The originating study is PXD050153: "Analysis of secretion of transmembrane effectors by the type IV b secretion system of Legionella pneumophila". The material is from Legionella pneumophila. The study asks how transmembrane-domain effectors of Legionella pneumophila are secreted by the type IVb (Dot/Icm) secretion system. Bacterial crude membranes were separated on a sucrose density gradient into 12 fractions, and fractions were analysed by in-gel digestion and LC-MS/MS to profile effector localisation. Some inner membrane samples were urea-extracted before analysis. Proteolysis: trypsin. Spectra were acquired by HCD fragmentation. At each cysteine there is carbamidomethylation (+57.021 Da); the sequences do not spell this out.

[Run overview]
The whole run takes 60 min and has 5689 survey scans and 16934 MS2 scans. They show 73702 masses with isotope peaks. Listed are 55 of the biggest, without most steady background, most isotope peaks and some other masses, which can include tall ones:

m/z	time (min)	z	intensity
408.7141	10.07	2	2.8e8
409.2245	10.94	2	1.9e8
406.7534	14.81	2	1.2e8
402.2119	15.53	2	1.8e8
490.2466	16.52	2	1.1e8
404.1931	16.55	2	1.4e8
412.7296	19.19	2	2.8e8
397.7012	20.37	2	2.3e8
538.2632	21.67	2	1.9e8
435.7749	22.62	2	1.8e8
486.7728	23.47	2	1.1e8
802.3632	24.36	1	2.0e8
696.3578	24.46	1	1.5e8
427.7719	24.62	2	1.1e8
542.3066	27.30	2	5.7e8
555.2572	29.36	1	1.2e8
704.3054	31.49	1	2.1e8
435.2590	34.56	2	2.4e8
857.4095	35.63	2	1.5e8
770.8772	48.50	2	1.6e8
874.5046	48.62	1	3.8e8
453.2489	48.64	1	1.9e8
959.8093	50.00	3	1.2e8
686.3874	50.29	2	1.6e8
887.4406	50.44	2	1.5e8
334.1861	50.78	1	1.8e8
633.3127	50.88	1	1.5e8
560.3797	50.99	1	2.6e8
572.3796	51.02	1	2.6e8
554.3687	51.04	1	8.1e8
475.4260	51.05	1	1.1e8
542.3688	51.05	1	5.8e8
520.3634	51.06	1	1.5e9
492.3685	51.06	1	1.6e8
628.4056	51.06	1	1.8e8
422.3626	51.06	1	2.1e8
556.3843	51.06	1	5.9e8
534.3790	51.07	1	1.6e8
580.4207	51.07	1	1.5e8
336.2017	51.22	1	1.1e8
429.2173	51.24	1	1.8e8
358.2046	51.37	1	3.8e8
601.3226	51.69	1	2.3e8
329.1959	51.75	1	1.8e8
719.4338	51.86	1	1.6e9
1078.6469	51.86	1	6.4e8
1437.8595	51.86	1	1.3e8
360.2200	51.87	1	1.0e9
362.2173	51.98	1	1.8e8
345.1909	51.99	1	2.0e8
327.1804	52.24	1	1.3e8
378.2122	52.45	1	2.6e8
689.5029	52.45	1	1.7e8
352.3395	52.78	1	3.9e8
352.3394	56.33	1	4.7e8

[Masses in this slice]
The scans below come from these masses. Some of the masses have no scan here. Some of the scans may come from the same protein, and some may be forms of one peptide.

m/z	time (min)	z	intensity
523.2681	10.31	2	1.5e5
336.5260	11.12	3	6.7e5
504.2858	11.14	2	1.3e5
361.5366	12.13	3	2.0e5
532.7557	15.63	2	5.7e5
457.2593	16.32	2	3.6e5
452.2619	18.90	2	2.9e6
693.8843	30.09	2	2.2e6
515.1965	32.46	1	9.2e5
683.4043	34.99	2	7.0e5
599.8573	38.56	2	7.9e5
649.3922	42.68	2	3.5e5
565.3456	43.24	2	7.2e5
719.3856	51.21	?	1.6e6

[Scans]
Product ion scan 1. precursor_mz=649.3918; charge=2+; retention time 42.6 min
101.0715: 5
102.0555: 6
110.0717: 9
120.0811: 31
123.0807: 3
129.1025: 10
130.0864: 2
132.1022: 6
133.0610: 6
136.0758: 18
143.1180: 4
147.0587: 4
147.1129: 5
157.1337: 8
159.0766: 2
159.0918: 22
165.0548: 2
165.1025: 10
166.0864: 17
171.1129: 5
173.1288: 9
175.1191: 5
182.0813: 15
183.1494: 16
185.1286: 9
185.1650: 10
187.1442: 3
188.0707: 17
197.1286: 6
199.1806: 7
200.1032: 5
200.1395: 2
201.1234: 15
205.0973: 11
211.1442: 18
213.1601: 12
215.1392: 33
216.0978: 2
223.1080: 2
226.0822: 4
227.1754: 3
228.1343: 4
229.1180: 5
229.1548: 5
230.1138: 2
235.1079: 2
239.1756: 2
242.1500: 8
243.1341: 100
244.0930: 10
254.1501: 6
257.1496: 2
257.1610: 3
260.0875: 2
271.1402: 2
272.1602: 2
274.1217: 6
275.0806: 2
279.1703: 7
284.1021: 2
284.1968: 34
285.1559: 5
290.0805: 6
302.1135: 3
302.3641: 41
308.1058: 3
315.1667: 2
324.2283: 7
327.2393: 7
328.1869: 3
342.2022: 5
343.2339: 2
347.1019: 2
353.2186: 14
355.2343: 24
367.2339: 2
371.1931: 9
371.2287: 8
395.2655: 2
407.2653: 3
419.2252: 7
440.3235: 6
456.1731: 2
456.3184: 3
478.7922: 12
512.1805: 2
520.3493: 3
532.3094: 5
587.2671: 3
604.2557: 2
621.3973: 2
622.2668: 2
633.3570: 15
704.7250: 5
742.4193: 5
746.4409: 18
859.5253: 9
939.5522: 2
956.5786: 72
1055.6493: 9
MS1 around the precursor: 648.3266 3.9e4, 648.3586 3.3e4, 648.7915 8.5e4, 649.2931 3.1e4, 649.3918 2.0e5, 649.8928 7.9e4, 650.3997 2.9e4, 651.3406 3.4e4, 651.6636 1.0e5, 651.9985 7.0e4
Top candidate: LEVPLITLTGNK
Confidence: 99%
From: Arabinose 5-phosphate isomerase (gutQ, A0A128YX74)
Matched peaks:
Imm-E 102.0555
y1-H2O 129.1025
y1-NH3 130.0864
y1 147.1129
a2 215.1392
b2 243.1341
int LTG-H2O 254.1501
int LTG 272.1602
int PLI 324.2283
b3 342.2022
y4 419.2252
y9++ 478.7922
y5 532.3094
y6 633.3570
y7 746.4409
y8 859.5253
y9-NH3 939.5522
y9 956.5786
y10 1055.6493

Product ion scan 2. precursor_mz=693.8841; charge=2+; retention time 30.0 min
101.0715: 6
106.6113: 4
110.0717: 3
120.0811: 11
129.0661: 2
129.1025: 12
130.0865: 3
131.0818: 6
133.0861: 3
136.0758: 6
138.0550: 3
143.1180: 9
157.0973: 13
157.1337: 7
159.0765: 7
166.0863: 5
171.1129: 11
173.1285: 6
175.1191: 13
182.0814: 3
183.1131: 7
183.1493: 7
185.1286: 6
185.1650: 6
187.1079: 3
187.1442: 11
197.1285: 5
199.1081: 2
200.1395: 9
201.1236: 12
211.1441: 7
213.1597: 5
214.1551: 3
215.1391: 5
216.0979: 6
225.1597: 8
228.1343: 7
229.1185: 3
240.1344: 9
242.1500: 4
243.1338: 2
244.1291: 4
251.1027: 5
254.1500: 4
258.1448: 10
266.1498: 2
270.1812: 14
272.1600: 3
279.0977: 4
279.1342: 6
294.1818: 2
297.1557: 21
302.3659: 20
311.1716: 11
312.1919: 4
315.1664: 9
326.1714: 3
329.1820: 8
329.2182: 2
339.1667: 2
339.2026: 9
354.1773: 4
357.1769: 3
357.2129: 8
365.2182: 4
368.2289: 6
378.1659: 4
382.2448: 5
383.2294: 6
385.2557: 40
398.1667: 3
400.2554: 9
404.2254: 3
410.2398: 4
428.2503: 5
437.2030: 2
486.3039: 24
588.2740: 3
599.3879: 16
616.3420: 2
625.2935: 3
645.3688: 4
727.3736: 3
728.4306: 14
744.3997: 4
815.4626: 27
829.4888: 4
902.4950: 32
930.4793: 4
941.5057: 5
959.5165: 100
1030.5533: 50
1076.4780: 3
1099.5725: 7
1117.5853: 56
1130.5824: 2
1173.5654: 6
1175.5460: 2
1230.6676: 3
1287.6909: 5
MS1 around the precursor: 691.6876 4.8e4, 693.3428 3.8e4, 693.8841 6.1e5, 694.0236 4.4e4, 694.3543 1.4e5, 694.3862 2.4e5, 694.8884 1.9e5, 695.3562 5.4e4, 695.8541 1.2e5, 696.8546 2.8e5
Top candidate: VGLSAGSSELTPLR
Confidence: 99%
From: MCE family protein (I8Y58_001054, A0AAN5KQ56)
Matched peaks:
int AG-CO 101.0715
int AG 129.0661
a2 129.1025
int SA-CO 131.0818
int GL-CO 143.1180
b2 157.0973
int SA 159.0765
int GL 171.1129
int LS-CO 173.1285
y1 175.1191
int LS-H2O 183.1131
int PL-CO 183.1493
int LT-CO 187.1442
int LT-H2O 197.1285
int TP 199.1081
int LS 201.1236
int PL 211.1441
int LT 215.1391
int SAG 216.0979
int GLS-H2O 240.1344
int EL 243.1338
int LSA-H2O 254.1500
int GLS 258.1448
b3 270.1812
int LSA 272.1600
int LTP-H2O 294.1818
int LTP 312.1919
int GLSA 329.1820
a4 329.2182
b4-H2O 339.2026
b4 357.2129
y3-NH3 368.2289
y3 385.2557
a5 400.2554
b5-H2O 410.2398
b5 428.2503
y4 486.3039
y5 599.3879
y6 728.4306
y7 815.4626
y8 902.4950
y9-H2O 941.5057
y9 959.5165
y10 1030.5533
b12 1099.5725
y11 1117.5853
y12 1230.6676
y13 1287.6909

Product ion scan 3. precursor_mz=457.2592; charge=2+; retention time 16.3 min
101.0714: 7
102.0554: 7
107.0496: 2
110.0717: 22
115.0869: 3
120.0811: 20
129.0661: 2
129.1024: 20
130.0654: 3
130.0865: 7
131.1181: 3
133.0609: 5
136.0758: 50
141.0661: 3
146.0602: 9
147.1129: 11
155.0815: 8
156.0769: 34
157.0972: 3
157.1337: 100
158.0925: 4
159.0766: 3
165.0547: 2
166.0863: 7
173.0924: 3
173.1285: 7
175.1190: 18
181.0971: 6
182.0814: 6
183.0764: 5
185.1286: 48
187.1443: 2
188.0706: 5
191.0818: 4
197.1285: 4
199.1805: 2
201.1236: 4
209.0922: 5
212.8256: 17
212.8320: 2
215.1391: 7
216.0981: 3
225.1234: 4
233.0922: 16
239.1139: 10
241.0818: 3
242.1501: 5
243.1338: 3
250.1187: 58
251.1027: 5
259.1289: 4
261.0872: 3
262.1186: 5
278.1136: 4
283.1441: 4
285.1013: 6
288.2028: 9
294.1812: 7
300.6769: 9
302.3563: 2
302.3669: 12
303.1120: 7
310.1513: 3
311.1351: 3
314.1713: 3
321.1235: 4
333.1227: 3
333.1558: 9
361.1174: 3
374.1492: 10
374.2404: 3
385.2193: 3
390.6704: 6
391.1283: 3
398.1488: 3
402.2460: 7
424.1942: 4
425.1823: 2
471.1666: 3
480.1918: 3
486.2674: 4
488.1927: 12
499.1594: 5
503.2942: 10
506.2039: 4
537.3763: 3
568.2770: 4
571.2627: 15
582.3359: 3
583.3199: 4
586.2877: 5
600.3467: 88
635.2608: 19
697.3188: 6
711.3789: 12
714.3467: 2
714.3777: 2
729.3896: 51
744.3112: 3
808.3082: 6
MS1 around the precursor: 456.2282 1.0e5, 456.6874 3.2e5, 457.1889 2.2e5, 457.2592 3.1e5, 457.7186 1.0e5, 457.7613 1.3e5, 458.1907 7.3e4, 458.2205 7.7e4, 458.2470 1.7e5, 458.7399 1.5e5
Top candidate: AIEPTNIR
Confidence: 99%
From: 2-oxo acid dehydrogenase subunit E2 (NCTC12000_00122, A0A378K3R7)
Matched peaks:
Imm-E 102.0554
a2 157.1337
y1-NH3 158.0925
y1 175.1190
b2 185.1286
y2 288.2028
y5++ 300.6769
b3 314.1713
y3-NH3 385.2193
y3 402.2460
y4-NH3 486.2674
y4 503.2942
y5-H2O 582.3359
y5-NH3 583.3199
y5 600.3467
y6-H2O 711.3789
y6 729.3896

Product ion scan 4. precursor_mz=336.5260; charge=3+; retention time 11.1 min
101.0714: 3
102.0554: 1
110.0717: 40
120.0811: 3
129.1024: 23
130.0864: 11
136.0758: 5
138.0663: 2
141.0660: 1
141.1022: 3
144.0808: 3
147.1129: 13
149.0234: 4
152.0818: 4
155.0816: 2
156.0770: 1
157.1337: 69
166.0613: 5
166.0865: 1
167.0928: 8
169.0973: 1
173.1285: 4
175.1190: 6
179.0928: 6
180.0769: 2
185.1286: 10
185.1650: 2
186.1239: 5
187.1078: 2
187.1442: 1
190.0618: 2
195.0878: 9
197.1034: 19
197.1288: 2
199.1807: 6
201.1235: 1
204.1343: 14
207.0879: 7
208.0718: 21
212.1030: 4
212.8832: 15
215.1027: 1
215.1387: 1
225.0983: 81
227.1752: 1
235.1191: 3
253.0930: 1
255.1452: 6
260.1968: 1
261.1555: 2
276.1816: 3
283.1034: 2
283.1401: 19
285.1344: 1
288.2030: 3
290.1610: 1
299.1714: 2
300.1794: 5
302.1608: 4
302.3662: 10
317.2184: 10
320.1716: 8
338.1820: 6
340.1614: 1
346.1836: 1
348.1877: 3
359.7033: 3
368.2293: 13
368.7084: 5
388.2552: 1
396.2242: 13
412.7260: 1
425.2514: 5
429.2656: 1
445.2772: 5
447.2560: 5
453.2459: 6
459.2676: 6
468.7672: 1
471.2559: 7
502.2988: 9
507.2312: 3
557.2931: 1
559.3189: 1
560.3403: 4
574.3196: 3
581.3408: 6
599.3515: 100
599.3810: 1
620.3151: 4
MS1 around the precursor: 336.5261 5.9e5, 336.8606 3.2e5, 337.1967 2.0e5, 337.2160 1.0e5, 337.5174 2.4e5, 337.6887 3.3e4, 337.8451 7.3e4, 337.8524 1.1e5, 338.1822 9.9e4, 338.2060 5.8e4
Top candidate: ALSHPGGALGK
Confidence: 99%
From: Arabinose 5-phosphate isomerase (gutQ, A0A128YX74)
Matched peaks:
Imm-H 110.0717
y1-H2O 129.1024
y1-NH3 130.0864
y1 147.1129
int PG 155.0816
a2 157.1337
int LS-CO 173.1285
b2 185.1286
y2-H2O 186.1239
y2-NH3 187.1078
int SH-CO 197.1034
int LS 201.1235
y2 204.1343
int SH-H2O 207.0879
int PGG 212.1030
int SH 225.0983
int HP 235.1191
int PGGA 283.1401
int GGAL 299.1714
y7++ 300.1794
y3 317.2184
int LSH-H2O 320.1716
int LSH 338.1820
b8++ 346.1836
y8++ 368.7084
y4 388.2552
int PGGAL 396.2242
y5 445.2772
int PGGALG 453.2459
y10++ 468.7672
y6 502.2988
y7 599.3515
b7 620.3151

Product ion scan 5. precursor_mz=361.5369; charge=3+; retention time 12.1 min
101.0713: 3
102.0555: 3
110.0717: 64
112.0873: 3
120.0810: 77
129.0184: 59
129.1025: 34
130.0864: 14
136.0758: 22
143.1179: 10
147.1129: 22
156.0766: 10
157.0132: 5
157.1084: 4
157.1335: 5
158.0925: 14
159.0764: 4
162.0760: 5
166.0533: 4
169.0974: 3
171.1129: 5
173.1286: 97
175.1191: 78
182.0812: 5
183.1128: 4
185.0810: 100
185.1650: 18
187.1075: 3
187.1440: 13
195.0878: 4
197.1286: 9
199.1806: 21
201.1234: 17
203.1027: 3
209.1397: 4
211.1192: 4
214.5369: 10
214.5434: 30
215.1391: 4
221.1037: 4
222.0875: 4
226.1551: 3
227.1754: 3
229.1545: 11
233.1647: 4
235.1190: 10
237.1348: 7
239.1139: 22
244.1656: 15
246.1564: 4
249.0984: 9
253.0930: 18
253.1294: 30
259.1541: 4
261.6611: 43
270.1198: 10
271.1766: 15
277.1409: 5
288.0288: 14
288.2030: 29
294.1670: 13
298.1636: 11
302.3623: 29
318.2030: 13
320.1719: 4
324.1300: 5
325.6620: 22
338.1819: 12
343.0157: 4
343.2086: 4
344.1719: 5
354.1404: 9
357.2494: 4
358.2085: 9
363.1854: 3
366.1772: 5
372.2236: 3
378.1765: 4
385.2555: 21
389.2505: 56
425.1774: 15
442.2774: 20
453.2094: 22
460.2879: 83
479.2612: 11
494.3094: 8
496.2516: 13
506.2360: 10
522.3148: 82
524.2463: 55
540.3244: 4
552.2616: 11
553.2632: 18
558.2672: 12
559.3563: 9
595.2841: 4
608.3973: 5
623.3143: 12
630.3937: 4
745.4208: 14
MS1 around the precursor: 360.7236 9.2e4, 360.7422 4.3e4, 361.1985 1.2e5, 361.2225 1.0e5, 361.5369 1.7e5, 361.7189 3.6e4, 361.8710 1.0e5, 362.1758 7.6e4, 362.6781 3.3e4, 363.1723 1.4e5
Top candidate: VTHDAVATIR
Confidence: 99%
From: Nodulation protein NfeD (NCTC12000_03171, A0A378KH66)
Matched peaks:
Imm-H 110.0717
Imm-R-NH3 112.0873
y1-H2O 157.1084
y1-NH3 158.0925
a2 173.1286
y1 175.1191
b2-H2O 183.1128
b2 201.1234
y2-NH3 271.1766
y2 288.2030
b3-H2O 320.1719
int HDA 324.1300
b3 338.1819
int THD 354.1404
y3-NH3 372.2236
y3 389.2505
int THDA 425.1774
y4-H2O 442.2774
b4 453.2094
y4 460.2879
a5 496.2516
b5-H2O 506.2360
b5 524.2463
y5 559.3563
b6 623.3143
y6 630.3937
y7 745.4208

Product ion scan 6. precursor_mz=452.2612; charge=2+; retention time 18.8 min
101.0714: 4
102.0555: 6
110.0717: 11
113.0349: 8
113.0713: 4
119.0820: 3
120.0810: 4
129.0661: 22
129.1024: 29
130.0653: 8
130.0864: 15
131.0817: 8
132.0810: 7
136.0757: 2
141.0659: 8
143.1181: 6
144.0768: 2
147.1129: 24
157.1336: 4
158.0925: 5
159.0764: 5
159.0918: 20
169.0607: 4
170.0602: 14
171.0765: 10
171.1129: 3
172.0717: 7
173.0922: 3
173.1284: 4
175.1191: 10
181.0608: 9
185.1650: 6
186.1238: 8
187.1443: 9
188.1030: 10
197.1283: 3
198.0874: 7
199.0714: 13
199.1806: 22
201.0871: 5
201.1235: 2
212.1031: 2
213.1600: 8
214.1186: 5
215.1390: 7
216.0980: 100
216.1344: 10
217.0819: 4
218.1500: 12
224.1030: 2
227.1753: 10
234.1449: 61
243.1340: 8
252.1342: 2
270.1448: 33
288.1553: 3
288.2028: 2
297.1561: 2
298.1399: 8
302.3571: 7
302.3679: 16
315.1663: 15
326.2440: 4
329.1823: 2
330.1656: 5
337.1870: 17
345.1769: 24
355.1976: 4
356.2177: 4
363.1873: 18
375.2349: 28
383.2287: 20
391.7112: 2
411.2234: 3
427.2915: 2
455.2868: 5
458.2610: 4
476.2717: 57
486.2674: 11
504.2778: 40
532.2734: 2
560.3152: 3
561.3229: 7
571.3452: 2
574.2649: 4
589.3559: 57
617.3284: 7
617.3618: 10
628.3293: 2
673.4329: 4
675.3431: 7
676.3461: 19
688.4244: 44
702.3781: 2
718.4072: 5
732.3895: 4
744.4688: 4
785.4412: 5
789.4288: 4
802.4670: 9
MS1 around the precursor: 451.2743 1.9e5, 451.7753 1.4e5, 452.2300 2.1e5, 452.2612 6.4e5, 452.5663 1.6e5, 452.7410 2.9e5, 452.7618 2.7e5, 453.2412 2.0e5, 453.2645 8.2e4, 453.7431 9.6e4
Top candidate: no peptide assigned

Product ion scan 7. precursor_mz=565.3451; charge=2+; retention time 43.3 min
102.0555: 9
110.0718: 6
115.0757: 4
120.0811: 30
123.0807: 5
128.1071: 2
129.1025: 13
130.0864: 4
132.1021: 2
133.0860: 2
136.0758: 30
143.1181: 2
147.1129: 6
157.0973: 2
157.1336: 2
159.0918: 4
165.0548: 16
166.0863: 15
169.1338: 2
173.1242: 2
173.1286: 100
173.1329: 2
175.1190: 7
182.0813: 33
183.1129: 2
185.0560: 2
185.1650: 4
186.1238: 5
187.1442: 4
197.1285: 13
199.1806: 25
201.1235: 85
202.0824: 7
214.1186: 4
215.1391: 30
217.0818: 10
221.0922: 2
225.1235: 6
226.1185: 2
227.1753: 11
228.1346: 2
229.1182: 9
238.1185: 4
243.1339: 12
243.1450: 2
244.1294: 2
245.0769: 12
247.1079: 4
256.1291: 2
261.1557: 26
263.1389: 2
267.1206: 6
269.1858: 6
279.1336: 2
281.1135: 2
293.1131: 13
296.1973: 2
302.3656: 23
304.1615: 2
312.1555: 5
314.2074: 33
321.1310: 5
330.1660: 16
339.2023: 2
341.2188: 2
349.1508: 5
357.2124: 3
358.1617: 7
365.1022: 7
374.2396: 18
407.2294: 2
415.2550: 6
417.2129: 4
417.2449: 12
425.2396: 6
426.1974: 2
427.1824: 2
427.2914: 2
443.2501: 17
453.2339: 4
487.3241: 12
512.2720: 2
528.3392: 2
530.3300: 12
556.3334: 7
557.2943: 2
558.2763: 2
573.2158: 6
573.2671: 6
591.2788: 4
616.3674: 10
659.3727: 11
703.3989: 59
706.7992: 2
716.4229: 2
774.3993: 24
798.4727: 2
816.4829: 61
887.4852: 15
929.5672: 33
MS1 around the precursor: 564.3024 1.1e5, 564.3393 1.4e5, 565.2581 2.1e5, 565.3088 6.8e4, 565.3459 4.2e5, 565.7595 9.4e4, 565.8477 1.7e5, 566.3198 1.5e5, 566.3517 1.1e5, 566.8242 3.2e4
Top candidate: SLIISEILNK
Confidence: 99%
From: Arginine--tRNA ligase (argS, Q5ZTX7)
Matched peaks:
Imm-E 102.0555
y1-H2O 129.1025
y1-NH3 130.0864
y1 147.1129
a2 173.1286
b2-H2O 183.1129
int LI-CO 199.1806
b2 201.1235
int EI-CO 215.1391
int SE 217.0818
int EI-H2O 225.1235
int LI 227.1753
int LN 228.1346
int EI 243.1339
y2-H2O 243.1450
y2-NH3 244.1294
y2 261.1557
b3-H2O 296.1973
int ISE-H2O 312.1555
b3 314.2074
int ISE 330.1660
int ILN 341.2188
y3-NH3 357.2124
y3 374.2396
b4 427.2914
int IISE 443.2501
y4 487.3241
y5 616.3674
y6 703.3989
y7-H2O 798.4727
y7 816.4829
y8 929.5672

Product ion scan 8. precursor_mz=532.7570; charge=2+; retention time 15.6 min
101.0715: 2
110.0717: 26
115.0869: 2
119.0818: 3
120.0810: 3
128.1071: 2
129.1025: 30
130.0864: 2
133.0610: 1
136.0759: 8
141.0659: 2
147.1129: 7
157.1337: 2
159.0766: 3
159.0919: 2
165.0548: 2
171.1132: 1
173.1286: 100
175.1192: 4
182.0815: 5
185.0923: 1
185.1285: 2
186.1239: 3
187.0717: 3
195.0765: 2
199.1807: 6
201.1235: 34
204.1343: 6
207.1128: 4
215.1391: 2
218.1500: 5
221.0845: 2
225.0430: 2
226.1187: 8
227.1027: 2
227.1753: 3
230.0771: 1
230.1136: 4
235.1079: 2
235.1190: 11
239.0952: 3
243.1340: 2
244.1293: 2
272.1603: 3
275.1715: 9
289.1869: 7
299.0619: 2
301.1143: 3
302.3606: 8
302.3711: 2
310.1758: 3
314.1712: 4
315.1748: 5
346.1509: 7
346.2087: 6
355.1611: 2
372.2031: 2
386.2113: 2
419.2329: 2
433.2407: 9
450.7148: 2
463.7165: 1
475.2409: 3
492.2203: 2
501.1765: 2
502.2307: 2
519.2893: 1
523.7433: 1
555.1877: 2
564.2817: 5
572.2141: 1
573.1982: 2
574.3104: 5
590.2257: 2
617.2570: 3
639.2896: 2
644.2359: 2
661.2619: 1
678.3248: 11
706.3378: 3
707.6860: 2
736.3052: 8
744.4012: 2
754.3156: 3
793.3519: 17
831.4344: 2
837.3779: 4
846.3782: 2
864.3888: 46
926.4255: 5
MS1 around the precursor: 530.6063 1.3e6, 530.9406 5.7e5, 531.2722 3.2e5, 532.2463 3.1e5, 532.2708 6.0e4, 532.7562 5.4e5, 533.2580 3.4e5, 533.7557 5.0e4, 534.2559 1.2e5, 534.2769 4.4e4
Top candidate: SLADNMSAAGK
Confidence: 99%
From: MCE family protein (I8Y58_001054, A0AAN5KQ56)
Matched peaks:
y1-H2O 129.1025
y1-NH3 130.0864
int SA-H2O 141.0659
y1 147.1129
int LA-CO 157.1337
int SA 159.0766
a2 173.1286
int LA 185.1285
y2-H2O 186.1239
int AD 187.0717
b2 201.1235
y2 204.1343
int DN 230.0771
int SAA 230.1136
b3 272.1603
y3 275.1715
int ADN 301.1143
y4 346.2087
y5 433.2407
y6 564.2817
y7 678.3248
y8 793.3519
y9-H2O 846.3782
y9 864.3888

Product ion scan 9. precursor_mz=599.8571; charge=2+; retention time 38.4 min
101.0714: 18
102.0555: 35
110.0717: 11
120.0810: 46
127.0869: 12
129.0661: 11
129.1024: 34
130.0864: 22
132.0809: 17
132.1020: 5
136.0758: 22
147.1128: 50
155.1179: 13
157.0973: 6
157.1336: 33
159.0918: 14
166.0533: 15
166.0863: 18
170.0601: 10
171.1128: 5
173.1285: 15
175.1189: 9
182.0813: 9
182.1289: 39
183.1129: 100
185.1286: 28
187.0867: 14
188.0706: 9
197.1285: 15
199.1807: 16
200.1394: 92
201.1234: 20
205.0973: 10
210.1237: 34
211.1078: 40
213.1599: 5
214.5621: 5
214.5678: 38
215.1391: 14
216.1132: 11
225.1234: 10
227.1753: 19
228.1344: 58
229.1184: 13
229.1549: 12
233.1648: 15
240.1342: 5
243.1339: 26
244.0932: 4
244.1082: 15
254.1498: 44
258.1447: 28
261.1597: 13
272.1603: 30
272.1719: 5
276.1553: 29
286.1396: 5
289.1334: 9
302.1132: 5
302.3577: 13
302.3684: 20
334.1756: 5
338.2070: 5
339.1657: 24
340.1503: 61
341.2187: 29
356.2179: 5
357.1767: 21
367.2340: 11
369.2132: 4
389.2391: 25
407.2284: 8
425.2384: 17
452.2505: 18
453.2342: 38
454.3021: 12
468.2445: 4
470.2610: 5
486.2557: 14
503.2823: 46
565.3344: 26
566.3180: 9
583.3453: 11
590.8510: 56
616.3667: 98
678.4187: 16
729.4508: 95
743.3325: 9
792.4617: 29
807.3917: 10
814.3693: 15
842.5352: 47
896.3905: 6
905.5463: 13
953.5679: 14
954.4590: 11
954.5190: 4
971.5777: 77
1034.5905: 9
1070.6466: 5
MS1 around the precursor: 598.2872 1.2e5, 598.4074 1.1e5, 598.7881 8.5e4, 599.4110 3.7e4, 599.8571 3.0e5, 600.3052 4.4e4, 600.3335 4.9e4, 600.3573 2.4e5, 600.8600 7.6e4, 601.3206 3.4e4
Top candidate: QVELLLNIEK
Confidence: 99%
From: MCE family protein (I8Y58_001054, A0AAN5KQ56)
Matched peaks:
a1 101.0714
Imm-E 102.0555
y1-H2O 129.1024
y1-NH3 130.0864
y1 147.1128
int LL-CO 199.1807
a2 200.1394
int VE-CO 201.1234
b2-H2O 210.1237
b2-NH3 211.1078
int EL-CO 215.1391
int EL-H2O 225.1234
int LL 227.1753
b2 228.1344
int VE 229.1184
int EL 243.1339
y2-H2O 258.1447
y2 276.1553
int ELL-H2O 338.2070
b3-H2O 339.1657
b3-NH3 340.1503
int LLN 341.2187
int ELL 356.2179
b3 357.1767
y3 389.2391
b4-H2O 452.2505
b4-NH3 453.2342
int LLLN 454.3021
b4 470.2610
y4-NH3 486.2557
y4 503.2823
b5-H2O 565.3344
b5-NH3 566.3180
b5 583.3453
prec-H2O++ 590.8510
y5 616.3667
b6-H2O 678.4187
y6 729.4508
b7-H2O 792.4617
y7 842.5352
b8-H2O 905.5463
y8-H2O 953.5679
y8 971.5777
b9-H2O 1034.5905
y9 1070.6466

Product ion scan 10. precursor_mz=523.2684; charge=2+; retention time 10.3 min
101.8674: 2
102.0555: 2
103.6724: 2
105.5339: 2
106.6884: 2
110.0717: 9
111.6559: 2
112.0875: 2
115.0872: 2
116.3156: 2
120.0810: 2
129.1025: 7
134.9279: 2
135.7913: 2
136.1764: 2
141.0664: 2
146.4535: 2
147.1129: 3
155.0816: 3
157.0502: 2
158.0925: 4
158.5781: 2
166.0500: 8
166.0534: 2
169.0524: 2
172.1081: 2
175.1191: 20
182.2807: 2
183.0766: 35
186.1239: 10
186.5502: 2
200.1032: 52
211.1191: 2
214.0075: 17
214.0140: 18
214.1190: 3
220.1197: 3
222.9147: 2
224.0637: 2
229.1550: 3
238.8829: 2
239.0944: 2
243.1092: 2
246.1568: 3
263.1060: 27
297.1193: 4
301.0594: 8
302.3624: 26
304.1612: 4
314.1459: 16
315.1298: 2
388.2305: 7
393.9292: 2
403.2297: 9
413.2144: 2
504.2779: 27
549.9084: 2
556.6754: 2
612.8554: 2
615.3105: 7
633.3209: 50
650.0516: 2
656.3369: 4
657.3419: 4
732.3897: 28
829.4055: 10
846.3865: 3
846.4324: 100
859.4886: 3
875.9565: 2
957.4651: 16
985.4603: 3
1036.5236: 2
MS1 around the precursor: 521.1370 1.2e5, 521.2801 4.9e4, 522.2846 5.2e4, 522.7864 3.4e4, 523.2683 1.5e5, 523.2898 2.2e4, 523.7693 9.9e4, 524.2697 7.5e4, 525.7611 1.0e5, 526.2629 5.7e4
Top candidate: AQNVETVER
Confidence: 99%
From: Lipoyl synthase (lipA, Q5ZXI6)
Matched peaks:
Imm-E 102.0555
Imm-R-NH3 112.0875
y1-NH3 158.0925
a2 172.1081
y1 175.1191
b2-NH3 183.0766
int NV-CO 186.1239
b2 200.1032
int NV 214.1190
int QN 243.1092
b3-NH3 297.1193
y2 304.1612
b3 314.1459
y3 403.2297
b4 413.2144
y4 504.2779
y5-H2O 615.3105
y5 633.3209
y6 732.3897
y7-NH3 829.4055
y7 846.4324
y8-NH3 957.4651

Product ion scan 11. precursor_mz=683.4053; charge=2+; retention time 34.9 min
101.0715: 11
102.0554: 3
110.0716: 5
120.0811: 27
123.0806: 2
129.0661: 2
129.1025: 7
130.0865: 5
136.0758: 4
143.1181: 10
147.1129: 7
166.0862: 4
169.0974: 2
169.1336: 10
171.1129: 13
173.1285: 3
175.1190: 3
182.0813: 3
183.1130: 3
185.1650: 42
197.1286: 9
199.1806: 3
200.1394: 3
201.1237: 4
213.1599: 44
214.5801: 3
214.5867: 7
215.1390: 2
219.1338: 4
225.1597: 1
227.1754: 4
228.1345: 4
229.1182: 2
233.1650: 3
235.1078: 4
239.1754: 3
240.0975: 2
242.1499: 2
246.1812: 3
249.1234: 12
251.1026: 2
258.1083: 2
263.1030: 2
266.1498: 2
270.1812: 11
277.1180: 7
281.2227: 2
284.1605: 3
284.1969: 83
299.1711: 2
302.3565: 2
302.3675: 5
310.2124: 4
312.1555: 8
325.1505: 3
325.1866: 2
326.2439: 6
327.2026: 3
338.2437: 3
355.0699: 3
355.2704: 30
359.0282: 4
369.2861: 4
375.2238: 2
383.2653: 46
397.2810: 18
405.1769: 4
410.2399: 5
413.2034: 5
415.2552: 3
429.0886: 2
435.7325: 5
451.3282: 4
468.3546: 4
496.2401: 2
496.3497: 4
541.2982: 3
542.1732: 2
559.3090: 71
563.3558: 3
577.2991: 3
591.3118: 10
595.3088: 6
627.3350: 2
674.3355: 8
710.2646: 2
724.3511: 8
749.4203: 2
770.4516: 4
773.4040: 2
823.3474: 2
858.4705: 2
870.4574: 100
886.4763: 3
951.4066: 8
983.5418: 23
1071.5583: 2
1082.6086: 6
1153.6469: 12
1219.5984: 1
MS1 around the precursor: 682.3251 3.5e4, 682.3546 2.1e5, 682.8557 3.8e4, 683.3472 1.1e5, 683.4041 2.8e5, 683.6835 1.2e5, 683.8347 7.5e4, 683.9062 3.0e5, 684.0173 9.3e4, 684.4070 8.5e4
Top candidate: LVAVIPVDPSVEK
Confidence: 98%
From: Arginine--tRNA ligase (argS, Q5ZTX7)
Matched peaks:
Imm-E 102.0554
y1-H2O 129.1025
y1-NH3 130.0865
int VA-CO 143.1181
y1 147.1129
int PV-CO 169.1336
int VA 171.1129
a2 185.1650
int PV 197.1286
int VE-CO 201.1237
b2 213.1599
int VE 229.1182
int PSV-H2O 266.1498
int VAV 270.1812
int PSV 284.1605
b3 284.1969
int VIP 310.2124
int PVD 312.1555
a4 355.2704
y3 375.2238
b4 383.2653
int PSVE 413.2034
y8++ 435.7325
a5 468.3546
int PVDPS 496.2401
b5 496.3497
y5-H2O 541.2982
y5 559.3090
int PVDPSV 595.3088
y6 674.3355
y7 773.4040
y8 870.4574
y9 983.5418
y10 1082.6086
y11 1153.6469

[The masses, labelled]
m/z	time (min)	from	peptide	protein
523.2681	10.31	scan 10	AQNVETVER	lipA
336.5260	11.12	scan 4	ALSHPGGALGK	gutQ
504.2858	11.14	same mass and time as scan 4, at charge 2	ALSHPGGALGK	gutQ
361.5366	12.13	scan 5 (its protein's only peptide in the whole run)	VTHDAVATIR	Nodulation protein NfeD (A0A378KH66) (rests on one peptide)
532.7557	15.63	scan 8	SLADNMSAAGK	MCE family protein (A0AAN5KQ56)
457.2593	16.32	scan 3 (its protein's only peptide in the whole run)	AIEPTNIR	2-oxo acid dehydrogenase subunit E2 (A0A378K3R7) (rests on one peptide)
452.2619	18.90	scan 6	unassigned	-
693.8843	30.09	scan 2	VGLSAGSSELTPLR	MCE family protein (A0AAN5KQ56)
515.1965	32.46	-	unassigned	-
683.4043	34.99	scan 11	LVAVIPVDPSVEK	argS
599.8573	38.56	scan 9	QVELLLNIEK	MCE family protein (A0AAN5KQ56)
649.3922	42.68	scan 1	LEVPLITLTGNK	gutQ
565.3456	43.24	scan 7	SLIISEILNK	argS
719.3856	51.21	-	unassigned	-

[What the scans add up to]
- Scans 1 and 4: 2 peptides of Arabinose 5-phosphate isomerase (gutQ, A0A128YX74). These scans cover residues 113-124 and 181-191 of its 320 residues.
- Scans 2, 8 and 9: 3 peptides of MCE family protein (I8Y58_001054, A0AAN5KQ56). These scans cover residues 79-88, 111-124 and 232-242 of its 307 residues.
- Scans 7 and 11: 2 peptides of Arginine--tRNA ligase (argS, Q5ZTX7). These scans cover residues 69-81 and 100-109 of its 589 residues.